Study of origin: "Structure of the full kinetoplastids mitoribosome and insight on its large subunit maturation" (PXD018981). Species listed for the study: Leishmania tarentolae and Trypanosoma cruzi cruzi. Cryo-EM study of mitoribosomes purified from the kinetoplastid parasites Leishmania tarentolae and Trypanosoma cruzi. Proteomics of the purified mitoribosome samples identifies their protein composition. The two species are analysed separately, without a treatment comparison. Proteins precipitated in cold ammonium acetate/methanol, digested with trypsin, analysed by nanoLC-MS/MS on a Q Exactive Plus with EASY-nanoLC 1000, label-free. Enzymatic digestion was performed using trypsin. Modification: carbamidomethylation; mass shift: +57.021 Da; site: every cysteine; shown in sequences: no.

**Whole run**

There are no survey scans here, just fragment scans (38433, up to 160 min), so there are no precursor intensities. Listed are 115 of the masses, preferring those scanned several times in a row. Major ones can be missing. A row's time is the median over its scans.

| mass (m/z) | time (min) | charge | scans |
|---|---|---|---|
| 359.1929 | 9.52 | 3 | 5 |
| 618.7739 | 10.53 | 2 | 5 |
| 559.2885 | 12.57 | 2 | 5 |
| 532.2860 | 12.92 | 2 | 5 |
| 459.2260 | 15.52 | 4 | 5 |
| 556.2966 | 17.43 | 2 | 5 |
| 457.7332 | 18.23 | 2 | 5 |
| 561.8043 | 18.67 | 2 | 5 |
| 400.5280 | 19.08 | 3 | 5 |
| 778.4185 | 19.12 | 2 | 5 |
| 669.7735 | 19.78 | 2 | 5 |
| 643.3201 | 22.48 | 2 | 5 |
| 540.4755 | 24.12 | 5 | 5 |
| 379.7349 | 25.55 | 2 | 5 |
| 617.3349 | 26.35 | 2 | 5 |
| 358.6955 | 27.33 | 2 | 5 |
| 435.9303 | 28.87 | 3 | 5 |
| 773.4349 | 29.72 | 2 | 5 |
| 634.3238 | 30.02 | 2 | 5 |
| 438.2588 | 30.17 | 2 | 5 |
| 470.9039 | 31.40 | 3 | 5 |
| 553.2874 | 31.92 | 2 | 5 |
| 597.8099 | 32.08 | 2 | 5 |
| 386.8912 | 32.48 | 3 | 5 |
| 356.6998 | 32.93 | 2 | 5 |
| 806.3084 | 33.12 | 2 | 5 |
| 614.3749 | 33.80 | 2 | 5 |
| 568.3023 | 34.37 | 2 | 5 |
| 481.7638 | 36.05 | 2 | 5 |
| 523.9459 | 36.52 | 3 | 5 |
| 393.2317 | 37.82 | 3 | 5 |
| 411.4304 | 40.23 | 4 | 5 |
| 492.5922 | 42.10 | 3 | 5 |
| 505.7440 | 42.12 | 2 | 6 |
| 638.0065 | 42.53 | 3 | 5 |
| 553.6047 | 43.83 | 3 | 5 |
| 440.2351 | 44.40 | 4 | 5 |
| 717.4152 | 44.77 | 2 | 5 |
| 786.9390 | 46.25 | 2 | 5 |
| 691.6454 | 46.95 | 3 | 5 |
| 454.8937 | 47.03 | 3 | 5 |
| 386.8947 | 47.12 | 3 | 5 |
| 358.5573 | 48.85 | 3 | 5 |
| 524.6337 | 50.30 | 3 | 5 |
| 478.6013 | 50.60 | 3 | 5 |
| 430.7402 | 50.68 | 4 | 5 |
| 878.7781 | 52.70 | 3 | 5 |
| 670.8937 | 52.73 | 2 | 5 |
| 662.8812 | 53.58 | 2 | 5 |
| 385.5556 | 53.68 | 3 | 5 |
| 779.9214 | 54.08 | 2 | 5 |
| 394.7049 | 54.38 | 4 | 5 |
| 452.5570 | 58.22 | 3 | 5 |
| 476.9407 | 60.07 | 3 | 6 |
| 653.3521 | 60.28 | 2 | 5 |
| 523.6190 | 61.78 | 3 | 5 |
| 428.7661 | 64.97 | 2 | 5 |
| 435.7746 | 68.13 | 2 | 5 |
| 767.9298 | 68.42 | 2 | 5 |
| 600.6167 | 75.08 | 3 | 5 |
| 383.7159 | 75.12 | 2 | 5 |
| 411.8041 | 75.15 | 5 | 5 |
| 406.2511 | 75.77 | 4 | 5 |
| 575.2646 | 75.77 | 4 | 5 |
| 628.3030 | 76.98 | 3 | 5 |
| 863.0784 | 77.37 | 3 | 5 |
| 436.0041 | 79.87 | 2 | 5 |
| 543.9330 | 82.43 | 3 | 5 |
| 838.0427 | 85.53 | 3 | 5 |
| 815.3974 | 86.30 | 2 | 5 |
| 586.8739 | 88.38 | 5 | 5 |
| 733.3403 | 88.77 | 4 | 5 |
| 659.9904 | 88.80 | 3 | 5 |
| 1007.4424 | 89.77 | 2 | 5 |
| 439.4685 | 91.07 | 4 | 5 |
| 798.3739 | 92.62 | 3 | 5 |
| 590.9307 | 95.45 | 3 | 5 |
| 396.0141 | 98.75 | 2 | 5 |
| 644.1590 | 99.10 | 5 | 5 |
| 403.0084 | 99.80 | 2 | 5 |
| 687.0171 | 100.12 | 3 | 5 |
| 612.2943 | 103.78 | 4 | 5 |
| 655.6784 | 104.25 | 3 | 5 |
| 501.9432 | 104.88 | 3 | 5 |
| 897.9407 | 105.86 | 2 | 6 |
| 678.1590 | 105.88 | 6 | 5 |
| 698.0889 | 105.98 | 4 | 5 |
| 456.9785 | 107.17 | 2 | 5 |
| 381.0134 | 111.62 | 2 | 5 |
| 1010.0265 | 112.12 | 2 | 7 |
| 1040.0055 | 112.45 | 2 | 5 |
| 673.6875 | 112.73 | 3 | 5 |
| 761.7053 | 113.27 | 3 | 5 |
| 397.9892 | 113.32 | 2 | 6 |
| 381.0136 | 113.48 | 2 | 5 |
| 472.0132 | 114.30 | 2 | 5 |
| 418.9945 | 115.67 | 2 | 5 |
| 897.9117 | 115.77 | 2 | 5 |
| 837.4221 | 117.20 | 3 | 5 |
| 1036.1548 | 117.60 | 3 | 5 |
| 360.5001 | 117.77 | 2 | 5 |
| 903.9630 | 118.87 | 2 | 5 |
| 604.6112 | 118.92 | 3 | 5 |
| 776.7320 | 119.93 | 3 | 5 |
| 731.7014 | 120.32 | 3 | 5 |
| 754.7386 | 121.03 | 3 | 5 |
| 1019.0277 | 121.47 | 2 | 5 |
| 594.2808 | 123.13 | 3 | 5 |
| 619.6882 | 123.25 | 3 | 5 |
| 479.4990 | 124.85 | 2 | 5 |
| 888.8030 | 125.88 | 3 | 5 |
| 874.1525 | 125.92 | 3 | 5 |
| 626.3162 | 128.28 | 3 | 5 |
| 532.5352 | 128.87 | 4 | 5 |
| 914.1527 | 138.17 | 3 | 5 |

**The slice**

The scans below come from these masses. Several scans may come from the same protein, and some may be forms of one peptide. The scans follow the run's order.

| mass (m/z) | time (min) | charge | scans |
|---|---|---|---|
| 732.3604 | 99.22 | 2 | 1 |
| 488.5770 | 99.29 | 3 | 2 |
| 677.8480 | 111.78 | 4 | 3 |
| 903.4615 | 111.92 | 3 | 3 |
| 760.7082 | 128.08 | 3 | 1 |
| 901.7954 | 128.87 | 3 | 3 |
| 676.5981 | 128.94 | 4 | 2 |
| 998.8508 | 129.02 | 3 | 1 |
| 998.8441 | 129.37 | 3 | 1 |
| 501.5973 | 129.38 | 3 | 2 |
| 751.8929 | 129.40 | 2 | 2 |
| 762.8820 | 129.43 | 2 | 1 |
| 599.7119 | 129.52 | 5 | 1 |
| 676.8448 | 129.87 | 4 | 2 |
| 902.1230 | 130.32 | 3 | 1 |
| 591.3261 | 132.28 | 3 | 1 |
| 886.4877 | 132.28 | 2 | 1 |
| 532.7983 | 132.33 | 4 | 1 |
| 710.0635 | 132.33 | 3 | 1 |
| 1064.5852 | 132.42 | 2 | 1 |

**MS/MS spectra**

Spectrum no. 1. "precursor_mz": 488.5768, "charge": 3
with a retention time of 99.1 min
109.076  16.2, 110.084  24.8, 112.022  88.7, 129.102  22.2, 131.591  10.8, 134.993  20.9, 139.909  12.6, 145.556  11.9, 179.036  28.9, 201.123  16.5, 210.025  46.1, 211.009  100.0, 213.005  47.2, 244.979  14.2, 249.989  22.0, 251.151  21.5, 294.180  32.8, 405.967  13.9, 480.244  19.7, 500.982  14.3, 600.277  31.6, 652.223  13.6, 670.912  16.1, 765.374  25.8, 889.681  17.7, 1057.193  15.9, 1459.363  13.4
Rank 1: LHYDAVGDIGEFK
Probability: 0.90
Ions assigned:
129.102  y1-H2O
251.151  b2
294.180  y2
480.244  y4
600.277  b5
765.374  y7

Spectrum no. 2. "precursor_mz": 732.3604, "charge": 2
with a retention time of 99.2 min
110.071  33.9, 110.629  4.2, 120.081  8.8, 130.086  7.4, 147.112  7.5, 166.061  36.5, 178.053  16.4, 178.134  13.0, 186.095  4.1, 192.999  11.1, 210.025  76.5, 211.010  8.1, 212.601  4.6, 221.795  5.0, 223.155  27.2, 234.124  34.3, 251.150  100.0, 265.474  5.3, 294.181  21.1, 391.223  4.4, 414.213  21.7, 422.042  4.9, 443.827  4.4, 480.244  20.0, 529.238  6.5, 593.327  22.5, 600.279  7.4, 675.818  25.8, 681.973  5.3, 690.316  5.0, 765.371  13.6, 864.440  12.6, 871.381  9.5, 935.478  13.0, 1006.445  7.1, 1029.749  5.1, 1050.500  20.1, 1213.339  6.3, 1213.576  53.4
Same neutral mass as scan 1, at another charge and at about the same time. The peaks in common include scan 1's b2, b5, y2, y4 and y7.
Rank 1: LHYDAVGDIGEFK
Probability: 0.99
Ions assigned:
110.071  immonium H
120.081  immonium F
130.086  y1-NH3
147.112  y1
223.155  a2
251.150  b2
294.181  y2
414.213  b3
480.244  y4
529.238  b4
593.327  y5
600.279  b5
675.818  y12++
765.371  y7
864.440  y8
871.381  b8
935.478  y9
1050.500  y10
1213.576  y11

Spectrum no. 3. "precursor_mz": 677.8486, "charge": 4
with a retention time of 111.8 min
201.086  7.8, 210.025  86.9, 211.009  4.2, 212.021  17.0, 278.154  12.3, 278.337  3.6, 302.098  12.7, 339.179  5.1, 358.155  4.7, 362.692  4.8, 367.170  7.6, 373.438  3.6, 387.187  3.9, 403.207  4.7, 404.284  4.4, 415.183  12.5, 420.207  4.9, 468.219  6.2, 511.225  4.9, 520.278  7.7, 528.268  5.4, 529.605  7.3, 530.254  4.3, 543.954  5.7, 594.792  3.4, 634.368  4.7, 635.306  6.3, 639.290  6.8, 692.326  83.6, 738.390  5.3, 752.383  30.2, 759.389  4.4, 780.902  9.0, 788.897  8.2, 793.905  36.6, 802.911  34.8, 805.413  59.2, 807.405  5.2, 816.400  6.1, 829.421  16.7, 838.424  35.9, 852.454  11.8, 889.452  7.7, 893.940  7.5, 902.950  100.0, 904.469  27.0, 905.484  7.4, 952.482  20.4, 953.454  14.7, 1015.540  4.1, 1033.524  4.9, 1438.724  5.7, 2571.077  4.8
Rank 1: AGTHGSQLSNPRSPLTAEVLGDELMK
Probability: 0.99
Ions assigned:
201.086  internal-AE
278.154  y2
302.098  internal-GDE
339.179  a4
367.170  b4
403.207  y7++
415.183  internal-LGDE
420.207  b9++
468.219  b10-H2O++
511.225  b6
520.278  y4
594.792  b12-H2O++
635.306  y5
639.290  b7
692.326  y6
793.905  b16-H2O++
802.911  b16++
805.413  y7
829.421  b17-H2O++
838.424  b17++
893.940  b18-H2O++
902.950  b18++
904.469  y8
952.482  b19++
953.454  b10
1033.524  y9

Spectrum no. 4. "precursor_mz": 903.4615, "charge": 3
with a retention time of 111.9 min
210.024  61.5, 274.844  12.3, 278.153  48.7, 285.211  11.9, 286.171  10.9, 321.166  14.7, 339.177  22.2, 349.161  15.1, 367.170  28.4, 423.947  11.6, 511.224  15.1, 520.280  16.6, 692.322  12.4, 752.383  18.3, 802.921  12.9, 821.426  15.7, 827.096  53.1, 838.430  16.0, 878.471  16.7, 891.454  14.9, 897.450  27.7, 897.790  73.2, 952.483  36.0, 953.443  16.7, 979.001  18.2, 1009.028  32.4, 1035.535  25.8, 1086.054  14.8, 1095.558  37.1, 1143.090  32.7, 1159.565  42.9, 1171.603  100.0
The same neutral mass as scan 3, in a different charge state and at about the same time. Recurring here: that scan's b6, b10, b16++, b17++, b19++, y2, y4 and y6.
Rank 1: AGTHGSQLSNPRSPLTAEVLGDELMK
Probability: 0.99
Ions assigned:
278.153  y2
339.177  a4
349.161  b4-H2O
367.170  b4
511.224  b6
520.280  y4
692.322  y6
752.383  b8
802.921  b16++
821.426  y15-NH3++
838.430  b17++
878.471  y16++
897.450  precursor-H2O+++
897.790  precursor-NH3+++
952.483  b19++
953.443  b10
979.001  y18++
1009.028  b20++
1035.535  y19++
1086.054  b22-H2O++
1143.090  y21++
1159.565  b23++
1171.603  y22++

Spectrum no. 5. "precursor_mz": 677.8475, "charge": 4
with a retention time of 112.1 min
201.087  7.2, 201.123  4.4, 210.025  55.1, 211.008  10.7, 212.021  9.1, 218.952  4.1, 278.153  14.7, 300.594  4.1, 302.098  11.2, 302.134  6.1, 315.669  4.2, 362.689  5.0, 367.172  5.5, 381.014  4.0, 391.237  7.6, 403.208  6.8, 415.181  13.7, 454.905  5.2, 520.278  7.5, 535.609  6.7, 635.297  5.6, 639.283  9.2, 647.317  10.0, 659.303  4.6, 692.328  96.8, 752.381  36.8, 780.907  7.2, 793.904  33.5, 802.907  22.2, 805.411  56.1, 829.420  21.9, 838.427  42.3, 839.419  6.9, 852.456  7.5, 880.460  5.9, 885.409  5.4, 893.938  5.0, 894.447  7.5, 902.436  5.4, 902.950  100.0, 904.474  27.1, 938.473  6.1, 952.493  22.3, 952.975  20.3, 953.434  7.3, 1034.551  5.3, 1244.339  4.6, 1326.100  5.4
The same neutral mass as scan 4, at another charge and at about the same time. Shared peaks include that scan's b4, b10, b16++, b17++, b19++, y2, y4 and y6.
Rank 1: AGTHGSQLSNPRSPLTAEVLGDELMK
Probability: 0.99
Ions assigned:
201.087  internal-AE
201.123  internal-LS
278.153  y2
302.098  internal-GDE
302.134  internal-TAE
367.172  b4
391.237  y3
403.208  y7++
415.181  internal-LGDE
520.278  y4
535.609  b16+++
639.283  b7
647.317  b13++
692.328  y6
793.904  b16-H2O++
802.907  b16++
805.411  y7
829.420  b17-H2O++
838.427  b17++
893.938  b18-H2O++
894.447  b18-H2O++ iso1
902.950  b18++
904.474  y8
952.493  b19++
953.434  b10

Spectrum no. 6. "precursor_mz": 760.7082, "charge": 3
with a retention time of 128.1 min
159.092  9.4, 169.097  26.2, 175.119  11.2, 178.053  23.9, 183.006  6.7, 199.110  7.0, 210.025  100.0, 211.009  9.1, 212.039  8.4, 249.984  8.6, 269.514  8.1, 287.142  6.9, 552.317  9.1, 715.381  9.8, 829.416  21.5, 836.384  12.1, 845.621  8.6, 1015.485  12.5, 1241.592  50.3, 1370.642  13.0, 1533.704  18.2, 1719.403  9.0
Rank 1: PAITNLHYEPEWNYTLYR
Probability: 0.99
Ions assigned:
159.092  immonium W
169.097  b2
175.119  y1
552.317  y4
715.381  y5
829.416  y6
1015.485  y7
1241.592  y9
1370.642  y10
1533.704  y11

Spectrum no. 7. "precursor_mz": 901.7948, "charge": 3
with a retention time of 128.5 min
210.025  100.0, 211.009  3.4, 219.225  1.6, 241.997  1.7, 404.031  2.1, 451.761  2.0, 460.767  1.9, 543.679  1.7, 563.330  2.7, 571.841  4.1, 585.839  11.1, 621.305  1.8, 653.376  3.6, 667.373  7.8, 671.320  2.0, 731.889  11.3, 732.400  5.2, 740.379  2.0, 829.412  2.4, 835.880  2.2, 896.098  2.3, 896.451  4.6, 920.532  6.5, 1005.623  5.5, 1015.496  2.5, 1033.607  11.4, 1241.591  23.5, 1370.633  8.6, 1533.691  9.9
Relative to scan 6, this peptide measures about 423.26 Da heavier. Shared peaks include that scan's y6, y7, y9, y10 and y11.
Rank 1: GIPRPAITNLHYEPEWNYTLYR
Probability: 0.90
Ions assigned:
451.761  b9-H2O++
460.767  b9++
585.839  b11++
621.305  y9++
667.373  b12++
731.889  b13++
829.412  y6
835.880  y12++
920.532  b9
1005.623  a10
1015.496  y7
1033.607  b10
1241.591  y9
1370.633  y10
1533.691  y11

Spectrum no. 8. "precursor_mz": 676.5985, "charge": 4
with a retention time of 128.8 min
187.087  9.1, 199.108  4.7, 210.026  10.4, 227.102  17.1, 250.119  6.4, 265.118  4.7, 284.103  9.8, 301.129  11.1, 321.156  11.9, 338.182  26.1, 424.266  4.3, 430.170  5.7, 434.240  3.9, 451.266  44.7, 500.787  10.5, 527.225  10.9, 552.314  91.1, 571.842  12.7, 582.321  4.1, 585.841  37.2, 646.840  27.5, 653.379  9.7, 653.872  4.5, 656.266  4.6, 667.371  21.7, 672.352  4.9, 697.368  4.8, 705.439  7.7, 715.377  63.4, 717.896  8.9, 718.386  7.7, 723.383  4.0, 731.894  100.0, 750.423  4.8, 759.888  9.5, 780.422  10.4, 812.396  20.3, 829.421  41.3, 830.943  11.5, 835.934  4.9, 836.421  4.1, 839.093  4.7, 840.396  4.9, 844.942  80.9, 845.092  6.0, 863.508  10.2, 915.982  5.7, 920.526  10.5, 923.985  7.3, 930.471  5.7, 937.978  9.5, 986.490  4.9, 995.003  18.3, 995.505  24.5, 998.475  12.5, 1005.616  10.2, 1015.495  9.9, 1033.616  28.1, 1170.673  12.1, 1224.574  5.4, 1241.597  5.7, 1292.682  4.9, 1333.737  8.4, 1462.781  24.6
Same neutral mass as scan 7, in a different charge state and at about the same time. The peaks in common include that scan's b9, b10, b11++, b12++, b13++, y6, y7 and y9.
Rank 1: GIPRPAITNLHYEPEWNYTLYR
Probability: 0.99
Ions assigned:
199.108  internal-EP-CO
227.102  internal-EP
265.118  internal-YT
301.129  internal-HY
321.156  y2-NH3
338.182  y2
424.266  b4
430.170  internal-HYE
434.240  y3-NH3
451.266  y3
527.225  internal-HYEP
552.314  y4
585.841  b11++
667.371  b12++
697.368  y5-H2O
705.439  b7
715.377  y5
723.383  b13-NH3++
731.894  b13++
780.422  b14++
812.396  y6-NH3
829.421  y6
835.934  b15-H2O++
836.421  b15-NH3++
844.942  b15++
845.092  y20+++
920.526  b9
937.978  b16++
986.490  b17-NH3++
995.003  b17++
995.505  b17++ iso1
998.475  y7-NH3
1005.616  a10
1015.495  y7
1033.616  b10
1170.673  b11
1224.574  y9-NH3
1241.597  y9
1333.737  b12
1462.781  b13

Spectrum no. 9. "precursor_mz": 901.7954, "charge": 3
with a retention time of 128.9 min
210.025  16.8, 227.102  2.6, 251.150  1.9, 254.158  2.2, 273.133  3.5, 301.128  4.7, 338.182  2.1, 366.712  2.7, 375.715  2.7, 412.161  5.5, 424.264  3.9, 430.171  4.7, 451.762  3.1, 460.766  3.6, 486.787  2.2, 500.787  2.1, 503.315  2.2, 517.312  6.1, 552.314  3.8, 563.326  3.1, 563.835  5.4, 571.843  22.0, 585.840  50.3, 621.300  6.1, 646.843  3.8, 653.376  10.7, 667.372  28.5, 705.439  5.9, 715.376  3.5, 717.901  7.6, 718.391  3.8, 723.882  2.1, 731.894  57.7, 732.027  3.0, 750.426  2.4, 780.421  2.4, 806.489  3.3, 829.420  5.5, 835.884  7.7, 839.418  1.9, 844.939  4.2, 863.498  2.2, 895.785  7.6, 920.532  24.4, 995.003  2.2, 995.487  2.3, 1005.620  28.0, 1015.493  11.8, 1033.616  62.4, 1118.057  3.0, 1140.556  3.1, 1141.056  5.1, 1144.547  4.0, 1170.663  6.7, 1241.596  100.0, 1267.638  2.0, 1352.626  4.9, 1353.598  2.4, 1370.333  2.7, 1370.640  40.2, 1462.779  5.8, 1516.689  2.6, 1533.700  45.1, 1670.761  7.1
Same neutral mass as scan 8, in a different charge state and at about the same time. Recurring here: scan 8's b15++, b17++, y2, y4, y5, y6, y7 and y9.
Rank 1: GIPRPAITNLHYEPEWNYTLYR
Probability: 0.99
Ions assigned:
227.102  internal-EP
251.150  internal-LH
254.158  internal-PR
273.133  internal-HY-CO
301.128  internal-HY
338.182  y2
412.161  internal-HYE-H2O
424.264  b4
430.171  internal-HYE
451.762  b9-H2O++
460.766  b9++
517.312  b10++
552.314  y4
585.840  b11++
621.300  y9++
667.372  b12++
705.439  b7
715.376  y5
731.894  b13++
780.421  b14++
806.489  b8
829.420  y6
835.884  y12++
844.939  b15++
895.785  precursor-H2O+++
920.532  b9
995.003  b17++
1005.620  a10
1015.493  y7
1033.616  b10
1118.057  b19-H2O++
1140.556  y18++
1141.056  y18++ iso1
1144.547  y8
1170.663  b11
1241.596  y9
1352.626  y10-H2O
1353.598  y10-NH3
1370.640  y10
1462.779  b13
1533.700  y11
1670.761  y12

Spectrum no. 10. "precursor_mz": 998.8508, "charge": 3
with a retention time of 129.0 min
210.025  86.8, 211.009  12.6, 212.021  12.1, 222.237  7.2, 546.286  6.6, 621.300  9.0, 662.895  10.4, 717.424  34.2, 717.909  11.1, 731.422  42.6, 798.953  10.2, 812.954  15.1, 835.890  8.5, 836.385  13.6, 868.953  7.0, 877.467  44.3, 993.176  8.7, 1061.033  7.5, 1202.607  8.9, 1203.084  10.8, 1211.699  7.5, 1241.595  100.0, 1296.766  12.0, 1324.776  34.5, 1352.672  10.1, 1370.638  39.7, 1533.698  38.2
Against scan 8, the neutral mass is about 291.17 Da heavier. Shared peaks include that scan's y9. Moved by the same mass, divided by the ion's charge: that scan's b9 to 1211.699 (b11 here), b10 to 1324.776 (b12 here), b11++ to 731.422 (b13++ here), b12++ to 812.954 (b14++ here), b13++ to 877.467 (b15++ here).
Rank 1: YKGIPRPAITNLHYEPEWNYTLYR
Probability: 0.60
Ions assigned:
621.300  y9++
662.895  b12++
731.422  b13++
812.954  b14++
835.890  y12++
836.385  y12++ iso1
868.953  b15-NH3++
877.467  b15++
993.176  precursor-NH3+++
1211.699  b11
1241.595  y9
1324.776  b12
1370.638  y10
1533.698  y11

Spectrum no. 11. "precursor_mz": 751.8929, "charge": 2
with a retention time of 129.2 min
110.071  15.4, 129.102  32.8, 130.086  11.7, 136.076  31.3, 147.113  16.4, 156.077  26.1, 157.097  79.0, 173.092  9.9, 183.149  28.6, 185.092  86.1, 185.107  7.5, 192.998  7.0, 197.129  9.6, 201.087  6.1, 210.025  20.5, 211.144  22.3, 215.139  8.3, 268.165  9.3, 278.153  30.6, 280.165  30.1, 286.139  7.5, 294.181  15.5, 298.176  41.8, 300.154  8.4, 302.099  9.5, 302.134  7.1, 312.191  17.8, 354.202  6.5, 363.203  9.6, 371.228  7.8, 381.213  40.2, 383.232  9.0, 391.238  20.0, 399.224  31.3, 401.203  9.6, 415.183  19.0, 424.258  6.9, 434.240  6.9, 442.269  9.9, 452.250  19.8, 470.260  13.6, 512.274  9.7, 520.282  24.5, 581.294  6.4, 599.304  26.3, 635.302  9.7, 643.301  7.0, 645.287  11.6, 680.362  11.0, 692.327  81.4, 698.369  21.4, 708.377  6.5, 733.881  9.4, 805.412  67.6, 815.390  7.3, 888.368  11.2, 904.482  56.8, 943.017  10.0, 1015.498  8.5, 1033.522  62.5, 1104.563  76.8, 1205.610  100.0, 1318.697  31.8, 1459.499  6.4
Compared with scan 5, this peptide measures about 1205.59 Da lighter. Recurring here: that scan's y2, y3, y4, y6, y7 and y8.
Rank 1: SPLTAEVLGDELMK
Probability: 0.99
Ions assigned:
129.102  y1-H2O
130.086  y1-NH3
147.113  y1
157.097  a2
173.092  internal-TA
183.149  internal-PL-CO
185.092  b2
197.129  internal-LT-H2O
201.087  internal-AE
211.144  internal-PL
215.139  internal-LT
278.153  y2
280.165  b3-H2O
286.139  internal-LGD
294.181  internal-PLT-H2O
298.176  b3
300.154  internal-AEV
302.099  internal-GDE
302.134  internal-TAE
312.191  internal-PLT
371.228  a4
381.213  b4-H2O
383.232  internal-PLTA
391.238  y3
399.224  b4
401.203  internal-TAEV
415.183  internal-LGDE
442.269  a5
452.250  b5-H2O
470.260  b5
512.274  internal-PLTAE
520.282  y4
581.294  b6-H2O
599.304  b6
635.302  y5
680.362  b7-H2O
692.327  y6
698.369  b7
708.377  y13++
805.412  y7
904.482  y8
1033.522  y9
1104.563  y10
1205.610  y11
1318.697  y12

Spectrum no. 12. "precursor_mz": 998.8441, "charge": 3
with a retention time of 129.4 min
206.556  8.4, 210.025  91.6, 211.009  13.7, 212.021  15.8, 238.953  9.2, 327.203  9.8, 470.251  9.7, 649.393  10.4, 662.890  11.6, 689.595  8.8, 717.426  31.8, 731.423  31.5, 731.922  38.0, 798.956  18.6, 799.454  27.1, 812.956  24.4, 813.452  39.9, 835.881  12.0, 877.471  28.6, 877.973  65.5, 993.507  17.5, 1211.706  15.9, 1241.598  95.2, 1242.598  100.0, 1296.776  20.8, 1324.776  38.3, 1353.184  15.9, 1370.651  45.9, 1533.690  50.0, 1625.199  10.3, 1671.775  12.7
Compared with scan 8, this peptide measures about 291.15 Da heavier. The peaks in common include that scan's y9. Moved by the same mass, divided by the ion's charge: that scan's b10 to 1324.776 (b12 here), b11++ to 731.423 (b13++ here), b12++ to 812.956 (b14++ here), b13++ to 877.471 (b15++ here).
Rank 1: YKGIPRPAITNLHYEPEWNYTLYR
Probability: 0.60
Ions assigned:
662.890  b12++
731.423  b13++
731.922  b13++ iso1
812.956  b14++
813.452  b14++ iso1
835.881  y12++
877.471  b15++
1211.706  b11
1241.598  y9
1242.598  y9 iso1
1296.776  a12
1324.776  b12
1370.651  y10
1533.690  y11

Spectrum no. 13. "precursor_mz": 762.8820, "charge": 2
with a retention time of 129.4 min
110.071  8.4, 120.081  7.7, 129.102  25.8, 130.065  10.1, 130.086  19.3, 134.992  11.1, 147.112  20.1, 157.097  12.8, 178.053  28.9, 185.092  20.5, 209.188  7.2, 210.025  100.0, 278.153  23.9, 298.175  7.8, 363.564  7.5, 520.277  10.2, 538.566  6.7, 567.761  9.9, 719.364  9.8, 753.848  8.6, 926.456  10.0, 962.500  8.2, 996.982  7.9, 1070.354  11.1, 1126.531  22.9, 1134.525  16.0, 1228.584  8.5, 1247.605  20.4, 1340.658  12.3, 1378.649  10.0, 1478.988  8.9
Relative to scan 11, the neutral mass is about 21.98 Da heavier. The peaks in common include that scan's b2, b3, y1, y2 and y4. Moved by the same mass, divided by the ion's charge: scan 11's y8 to 926.456, y10 to 1126.531, y12 to 1340.658, y13++ to 719.364.
Rank 1: SPLTAEVLGDELMK and a sodium ion in place of a proton (+21.982 Da), position not fixed by the fragments
Probability: 0.90
Ions assigned:
129.102  y1-H2O
130.086  y1-NH3
147.112  y1
157.097  a2
185.092  b2
278.153  y2
298.175  b3
520.277  y4
719.364  y13++
926.456  y8
1126.531  y10
1134.525  b11
1247.605  b12
1340.658  y12
1378.649  b13

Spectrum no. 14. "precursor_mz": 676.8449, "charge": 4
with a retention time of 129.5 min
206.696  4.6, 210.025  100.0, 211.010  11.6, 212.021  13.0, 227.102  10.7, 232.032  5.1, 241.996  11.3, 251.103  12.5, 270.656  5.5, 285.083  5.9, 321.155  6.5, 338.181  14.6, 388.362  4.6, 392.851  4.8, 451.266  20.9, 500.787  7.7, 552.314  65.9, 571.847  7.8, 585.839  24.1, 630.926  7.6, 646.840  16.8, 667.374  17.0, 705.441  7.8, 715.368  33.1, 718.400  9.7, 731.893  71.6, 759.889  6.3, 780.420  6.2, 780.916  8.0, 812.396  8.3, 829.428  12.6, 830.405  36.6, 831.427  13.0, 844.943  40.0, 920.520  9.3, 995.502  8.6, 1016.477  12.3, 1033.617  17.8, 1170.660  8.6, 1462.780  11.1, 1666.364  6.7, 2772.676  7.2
Compared with scan 8, the neutral mass is about 0.99 Da heavier. Recurring here: that scan's b12++, b13, b13++, b14++, b15++, y2, y3 and y4. Shifted by that mass, divided by the ion's charge: that scan's b17++ to 995.502, y6 to 830.405, y7 to 1016.477.
Rank 1: GIPRPAITNLHYEPEWN[+0.9840]YTLYR
Probability: 0.98
Ions assigned:
227.102  internal-EP
321.155  y2-NH3
338.181  y2
451.266  y3
552.314  y4
585.839  b11++
667.374  b12++
705.441  b7
731.893  b13++
780.420  b14++
780.916  b14++ iso1
812.396  y6-H2O
830.405  y6
844.943  b15++
995.502  b17++
1016.477  y7
1033.617  b10
1462.780  b13

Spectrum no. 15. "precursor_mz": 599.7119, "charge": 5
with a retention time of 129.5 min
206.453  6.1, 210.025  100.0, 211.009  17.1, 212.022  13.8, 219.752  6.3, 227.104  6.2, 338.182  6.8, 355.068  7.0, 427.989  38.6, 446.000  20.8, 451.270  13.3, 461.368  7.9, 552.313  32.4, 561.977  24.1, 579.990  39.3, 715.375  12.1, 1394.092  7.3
Relative to scan 8, this peptide measures about 291.16 Da heavier. Shared peaks include that scan's y2, y3, y4 and y5.
Rank 1: YKGIPRPAITNLHYEPEWNYTLYR
Probability: 0.60
Ions assigned:
338.182  y2
451.270  y3
552.313  y4
715.375  y5

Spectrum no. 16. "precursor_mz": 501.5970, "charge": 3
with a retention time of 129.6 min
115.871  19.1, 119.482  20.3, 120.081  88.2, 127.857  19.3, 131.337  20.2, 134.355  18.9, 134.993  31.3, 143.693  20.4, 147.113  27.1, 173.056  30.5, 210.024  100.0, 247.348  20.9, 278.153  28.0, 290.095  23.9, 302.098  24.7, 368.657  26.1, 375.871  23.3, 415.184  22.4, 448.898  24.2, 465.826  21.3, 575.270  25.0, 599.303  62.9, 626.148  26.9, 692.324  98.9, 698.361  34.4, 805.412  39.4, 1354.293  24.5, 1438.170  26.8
The same neutral mass as scan 11, at another charge and at about the same time. The peaks in common include that scan's b6, y1, y2, y6 and y7.
Rank 1: SPLTAEVLGDELMK
Probability: 0.90
Ions assigned:
147.113  y1
278.153  y2
302.098  internal-GDE
415.184  internal-LGDE
599.303  b6
692.324  y6
805.412  y7

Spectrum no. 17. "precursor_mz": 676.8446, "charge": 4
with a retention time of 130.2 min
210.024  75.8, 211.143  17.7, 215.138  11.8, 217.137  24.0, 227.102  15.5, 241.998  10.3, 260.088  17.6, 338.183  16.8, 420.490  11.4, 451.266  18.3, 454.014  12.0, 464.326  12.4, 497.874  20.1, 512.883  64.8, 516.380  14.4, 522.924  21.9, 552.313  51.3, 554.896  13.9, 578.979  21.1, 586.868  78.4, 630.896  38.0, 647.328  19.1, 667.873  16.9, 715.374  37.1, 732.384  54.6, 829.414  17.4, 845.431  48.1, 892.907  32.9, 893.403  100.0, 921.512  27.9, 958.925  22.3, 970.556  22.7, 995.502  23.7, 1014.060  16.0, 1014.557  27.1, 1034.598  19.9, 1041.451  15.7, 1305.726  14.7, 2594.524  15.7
The same precursor as scan 14. A modification may sit on another residue here, which would move the fragments between the two sites. The peaks in common include that scan's y2, y3 and y4.
Rank 1: GIPRPAITN[+0.9840]LHYEPEWNYTLYR
Probability: 0.80
Ions assigned:
338.183  y2
451.266  y3
552.313  y4
715.374  y5
732.384  b13++
829.414  y6
845.431  b15++
921.512  b9
1034.598  b10

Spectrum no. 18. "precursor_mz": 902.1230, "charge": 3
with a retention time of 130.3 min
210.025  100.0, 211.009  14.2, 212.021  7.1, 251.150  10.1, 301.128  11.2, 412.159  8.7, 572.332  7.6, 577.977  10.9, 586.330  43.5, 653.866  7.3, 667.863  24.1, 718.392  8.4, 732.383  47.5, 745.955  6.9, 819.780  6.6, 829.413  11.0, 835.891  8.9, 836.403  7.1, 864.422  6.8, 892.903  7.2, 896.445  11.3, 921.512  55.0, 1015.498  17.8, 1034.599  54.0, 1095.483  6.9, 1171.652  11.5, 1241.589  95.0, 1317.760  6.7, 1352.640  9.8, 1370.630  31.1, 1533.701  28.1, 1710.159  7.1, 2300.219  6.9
Compared with scan 8, the neutral mass is about 0.98 Da heavier. Shared peaks include scan 8's y6, y7 and y9. Moved by the same mass, divided by the ion's charge: that scan's b9 to 921.512, b10 to 1034.599, b11 to 1171.652, b11++ to 586.330, b12++ to 667.863.
Rank 1: GIPRPAITN[+0.9840]LHYEPEWNYTLYR
Probability: 0.85
Ions assigned:
251.150  internal-LH
301.128  internal-HY
586.330  b11++
667.863  b12++
732.383  b13++
829.413  y6
835.891  y12++
896.445  precursor-NH3+++
921.512  b9
1015.498  y7
1034.599  b10
1171.652  b11
1241.589  y9
1370.630  y10
1533.701  y11

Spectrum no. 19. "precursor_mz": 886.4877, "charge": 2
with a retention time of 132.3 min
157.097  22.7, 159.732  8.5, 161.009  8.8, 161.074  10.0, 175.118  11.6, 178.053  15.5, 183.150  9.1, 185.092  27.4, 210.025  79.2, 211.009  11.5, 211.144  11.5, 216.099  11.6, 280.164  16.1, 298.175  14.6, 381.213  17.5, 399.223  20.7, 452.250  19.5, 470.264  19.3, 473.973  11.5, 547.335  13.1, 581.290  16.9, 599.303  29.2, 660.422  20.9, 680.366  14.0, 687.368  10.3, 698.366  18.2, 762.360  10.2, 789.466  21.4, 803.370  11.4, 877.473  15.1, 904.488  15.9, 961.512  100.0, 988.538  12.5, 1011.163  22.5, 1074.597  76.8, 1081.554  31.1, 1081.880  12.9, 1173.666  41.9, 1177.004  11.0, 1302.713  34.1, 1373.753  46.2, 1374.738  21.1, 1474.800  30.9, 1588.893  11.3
Compared with scan 11, this peptide measures about 269.19 Da heavier. The peaks in common include that scan's b2, b3, b4, b5, b6 and b7. Shifted by that mass: that scan's y2 to 547.335 (y4 here), y3 to 660.422 (y5 here), y4 to 789.466 (y6 here), y5 to 904.488 (y7 here), y6 to 961.512 (y8 here).
Rank 1: SPLTAEVLGDELMKIR
Probability: 0.99
Ions assigned:
157.097  a2
175.118  y1
183.150  internal-PL-CO
185.092  b2
211.144  internal-PL
280.164  b3-H2O
298.175  b3
381.213  b4-H2O
399.223  b4
452.250  b5-H2O
470.264  b5
547.335  y4
581.290  b6-H2O
599.303  b6
660.422  y5
680.366  b7-H2O
687.368  y12++
698.366  b7
789.466  y6
877.473  precursor-H2O++
904.488  y7
961.512  y8
1074.597  y9
1173.666  y10
1302.713  y11
1373.753  y12
1474.800  y13

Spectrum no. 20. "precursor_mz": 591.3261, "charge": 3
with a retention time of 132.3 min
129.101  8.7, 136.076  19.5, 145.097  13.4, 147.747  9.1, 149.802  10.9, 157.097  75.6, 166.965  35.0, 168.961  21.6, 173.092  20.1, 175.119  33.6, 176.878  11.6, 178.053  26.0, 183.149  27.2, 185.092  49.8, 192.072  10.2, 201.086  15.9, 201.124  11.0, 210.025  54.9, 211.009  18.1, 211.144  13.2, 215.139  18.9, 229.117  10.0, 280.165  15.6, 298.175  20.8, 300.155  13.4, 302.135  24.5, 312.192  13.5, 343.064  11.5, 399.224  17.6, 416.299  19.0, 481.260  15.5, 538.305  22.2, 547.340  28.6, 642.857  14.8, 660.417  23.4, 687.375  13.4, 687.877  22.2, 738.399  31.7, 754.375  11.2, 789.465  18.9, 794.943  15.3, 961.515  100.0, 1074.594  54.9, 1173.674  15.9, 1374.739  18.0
The same neutral mass as scan 19, at another charge and at about the same time. Shared peaks include scan 19's y1, y4, y5, y6, y8, y9, y10 and y12++.
Rank 1: SPLTAEVLGDELMKIR
Probability: 0.99
Ions assigned:
145.097  internal-TA-CO
157.097  a2
173.092  internal-TA
175.119  y1
183.149  internal-PL-CO
185.092  b2
201.086  internal-AE
201.124  internal-EV-CO
211.144  internal-PL
215.139  internal-LT
229.117  internal-EV
280.165  b3-H2O
298.175  b3
300.155  internal-AEV
302.135  internal-TAE
312.192  internal-PLT
399.224  b4
416.299  y3
481.260  y8++
547.340  y4
642.857  y11-H2O++
660.417  y5
687.375  y12++
687.877  y12++ iso1
789.465  y6
961.515  y8
1074.594  y9
1173.674  y10

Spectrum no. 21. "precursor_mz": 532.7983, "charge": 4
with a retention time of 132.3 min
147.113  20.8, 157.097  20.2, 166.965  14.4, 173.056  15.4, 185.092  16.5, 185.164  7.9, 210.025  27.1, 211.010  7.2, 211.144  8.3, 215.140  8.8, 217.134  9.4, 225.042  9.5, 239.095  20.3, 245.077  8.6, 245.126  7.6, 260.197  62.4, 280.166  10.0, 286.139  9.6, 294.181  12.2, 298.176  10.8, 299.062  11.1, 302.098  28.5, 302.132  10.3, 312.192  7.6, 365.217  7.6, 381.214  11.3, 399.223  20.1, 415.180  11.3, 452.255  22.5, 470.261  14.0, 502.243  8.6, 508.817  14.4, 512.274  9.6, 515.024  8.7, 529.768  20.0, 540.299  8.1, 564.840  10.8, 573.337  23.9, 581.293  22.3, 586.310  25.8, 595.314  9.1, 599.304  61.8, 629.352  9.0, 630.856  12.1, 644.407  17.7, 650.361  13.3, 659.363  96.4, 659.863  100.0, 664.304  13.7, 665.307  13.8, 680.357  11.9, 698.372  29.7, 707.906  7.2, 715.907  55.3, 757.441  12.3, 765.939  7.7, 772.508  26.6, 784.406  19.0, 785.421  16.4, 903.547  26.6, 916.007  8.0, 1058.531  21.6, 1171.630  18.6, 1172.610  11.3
Against scan 19, the neutral mass is about 356.20 Da heavier. Shared peaks include scan 19's b2, b3, b4, b5, b6 and b7. Shifted by that mass: that scan's y4 to 903.547 (y7 here).
Rank 1: SPLTAEVLGDELMKIRDIK
Probability: 0.98
Ions assigned:
147.113  y1
157.097  a2
173.056  internal-GD
185.092  b2
211.144  internal-PL
215.140  internal-LT
245.077  internal-DE
260.197  y2
280.166  b3-H2O
286.139  internal-LGD
294.181  internal-PLT-H2O
298.176  b3
302.098  internal-GDE
312.192  internal-PLT
381.214  b4-H2O
399.223  b4
415.180  internal-LGDE
452.255  b5-H2O
470.261  b5
508.817  y8++
512.274  internal-PLTAE
573.337  y9++
581.293  b6-H2O
599.304  b6
630.856  y10++
644.407  y5
650.361  y11-H2O++
659.363  y11++
659.863  y11++ iso1
680.357  b7-H2O
698.372  b7
715.907  y12++
772.508  y6
903.547  y7
916.007  y16++

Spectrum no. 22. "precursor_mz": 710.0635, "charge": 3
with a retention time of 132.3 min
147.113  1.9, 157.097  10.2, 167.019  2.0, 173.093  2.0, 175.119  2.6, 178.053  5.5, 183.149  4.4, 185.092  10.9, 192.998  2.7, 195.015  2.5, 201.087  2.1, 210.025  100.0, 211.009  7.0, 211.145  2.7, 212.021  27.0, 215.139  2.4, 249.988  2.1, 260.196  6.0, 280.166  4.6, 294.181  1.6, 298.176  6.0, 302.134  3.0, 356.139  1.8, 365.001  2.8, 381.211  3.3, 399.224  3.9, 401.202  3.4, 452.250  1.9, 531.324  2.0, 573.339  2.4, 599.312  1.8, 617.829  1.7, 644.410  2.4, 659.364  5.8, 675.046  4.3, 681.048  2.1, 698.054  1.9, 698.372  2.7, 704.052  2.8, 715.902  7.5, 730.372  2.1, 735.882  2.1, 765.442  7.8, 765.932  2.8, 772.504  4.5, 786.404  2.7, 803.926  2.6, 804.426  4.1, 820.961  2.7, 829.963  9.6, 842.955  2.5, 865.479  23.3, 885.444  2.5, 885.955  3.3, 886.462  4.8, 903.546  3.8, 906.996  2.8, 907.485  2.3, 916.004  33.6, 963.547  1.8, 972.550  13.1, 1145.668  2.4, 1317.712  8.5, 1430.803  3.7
The same neutral mass as scan 21, at another charge and at about the same time. The peaks in common include that scan's y2, y5, y6, y7, y9++, y11++, y12++ and y16++.
Rank 1: SPLTAEVLGDELMKIRDIK
Probability: 0.99
Ions assigned:
147.113  y1
157.097  a2
173.093  internal-TA
183.149  internal-PL-CO
185.092  b2
201.087  internal-AE
211.145  internal-PL
215.139  internal-LT
260.196  y2
280.166  b3-H2O
298.176  b3
302.134  internal-TAE
381.211  b4-H2O
399.224  b4
401.202  internal-TAEV
452.250  b5-H2O
531.324  y4
573.339  y9++
644.410  y5
659.364  y11++
681.048  y18+++
698.372  b7
704.052  precursor-H2O+++
715.902  y12++
765.442  y13++
772.504  y6
820.961  y14-H2O++
829.963  y14++
865.479  y15++
903.546  y7
906.996  y16-H2O++
907.485  y16-NH3++
916.004  y16++
963.547  y17-H2O++
972.550  y17++
1145.668  y9
1317.712  y11
1430.803  y12

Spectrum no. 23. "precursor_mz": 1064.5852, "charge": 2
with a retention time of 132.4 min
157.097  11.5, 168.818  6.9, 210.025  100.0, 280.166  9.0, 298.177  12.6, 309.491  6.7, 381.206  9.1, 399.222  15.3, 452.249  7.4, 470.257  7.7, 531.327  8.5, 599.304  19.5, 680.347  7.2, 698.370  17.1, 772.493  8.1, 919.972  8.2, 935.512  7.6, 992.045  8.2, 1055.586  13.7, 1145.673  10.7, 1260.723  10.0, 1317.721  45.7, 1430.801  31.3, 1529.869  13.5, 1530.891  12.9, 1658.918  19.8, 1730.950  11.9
The same neutral mass as scan 21, in a different charge state and at about the same time. Recurring here: scan 21's b3, b4, b5, b6, b7 and y6.
Rank 1: SPLTAEVLGDELMKIRDIK
Probability: 0.99
Ions assigned:
157.097  a2
280.166  b3-H2O
298.177  b3
381.206  b4-H2O
399.222  b4
452.249  b5-H2O
470.257  b5
531.327  y4
599.304  b6
698.370  b7
772.493  y6
1055.586  precursor-H2O++
1145.673  y9
1317.721  y11
1430.801  y12
1529.869  y13
1658.918  y14

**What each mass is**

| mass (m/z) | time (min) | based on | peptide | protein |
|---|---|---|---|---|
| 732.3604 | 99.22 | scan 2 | LHYDAVGDIGEFK | Uncharacterized protein (A0A7J6YAK2) |
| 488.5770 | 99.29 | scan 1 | LHYDAVGDIGEFK | Uncharacterized protein (A0A7J6YAK2) |
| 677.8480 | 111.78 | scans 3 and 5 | AGTHGSQLSNPRSPLTAEVLGDELMK | Uncharacterized protein (A0A7J6YAK2) |
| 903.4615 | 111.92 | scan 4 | AGTHGSQLSNPRSPLTAEVLGDELMK | Uncharacterized protein (A0A7J6YAK2) |
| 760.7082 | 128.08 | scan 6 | PAITNLHYEPEWNYTLYR | Uncharacterized protein (A0A7J6YAK2) |
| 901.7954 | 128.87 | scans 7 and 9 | GIPRPAITNLHYEPEWNYTLYR | Uncharacterized protein (A0A7J6YAK2) |
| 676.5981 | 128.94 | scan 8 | GIPRPAITNLHYEPEWNYTLYR | Uncharacterized protein (A0A7J6YAK2) |
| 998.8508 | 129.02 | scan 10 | YKGIPRPAITNLHYEPEWNYTLYR (uncertain) | Uncharacterized protein (A0A7J6YAK2), if the peptide is right |
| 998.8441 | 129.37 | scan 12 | YKGIPRPAITNLHYEPEWNYTLYR (uncertain) | Uncharacterized protein (A0A7J6YAK2), if the peptide is right |
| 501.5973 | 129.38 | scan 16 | SPLTAEVLGDELMK | Uncharacterized protein (A0A7J6YAK2) |
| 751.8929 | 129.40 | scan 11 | SPLTAEVLGDELMK | Uncharacterized protein (A0A7J6YAK2) |
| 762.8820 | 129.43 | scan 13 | SPLTAEVLGDELMK and a sodium ion in place of a proton (+21.982 Da), position not fixed by the fragments | Uncharacterized protein (A0A7J6YAK2) |
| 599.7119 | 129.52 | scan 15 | YKGIPRPAITNLHYEPEWNYTLYR (uncertain) | Uncharacterized protein (A0A7J6YAK2), if the peptide is right |
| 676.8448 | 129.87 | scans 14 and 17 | GIPRPAITNLHYEPEWN[+0.9840]YTLYR | Uncharacterized protein (A0A7J6YAK2) |
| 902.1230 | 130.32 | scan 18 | GIPRPAITN[+0.9840]LHYEPEWNYTLYR | Uncharacterized protein (A0A7J6YAK2) |
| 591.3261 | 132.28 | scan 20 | SPLTAEVLGDELMKIR | Uncharacterized protein (A0A7J6YAK2) |
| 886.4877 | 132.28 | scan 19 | SPLTAEVLGDELMKIR | Uncharacterized protein (A0A7J6YAK2) |
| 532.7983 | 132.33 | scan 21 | SPLTAEVLGDELMKIRDIK | Uncharacterized protein (A0A7J6YAK2) |
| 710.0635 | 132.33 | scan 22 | SPLTAEVLGDELMKIRDIK | Uncharacterized protein (A0A7J6YAK2) |
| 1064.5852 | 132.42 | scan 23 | SPLTAEVLGDELMKIRDIK | Uncharacterized protein (A0A7J6YAK2) |

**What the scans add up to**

- Scans 1, 2, 3, 4, 5, 6, 7, 8, 9, 11, 13, 14, 16, 18, 19, 20, 21, 22 and 23: 7 peptides of Uncharacterized protein (ECC02_003325, A0A7J6YAK2, Trypanosoma cruzi). These scans cover residues 198-250 and 268-280 of its 1827 residues. Scans 10, 12, 15 and 17 may belong here too.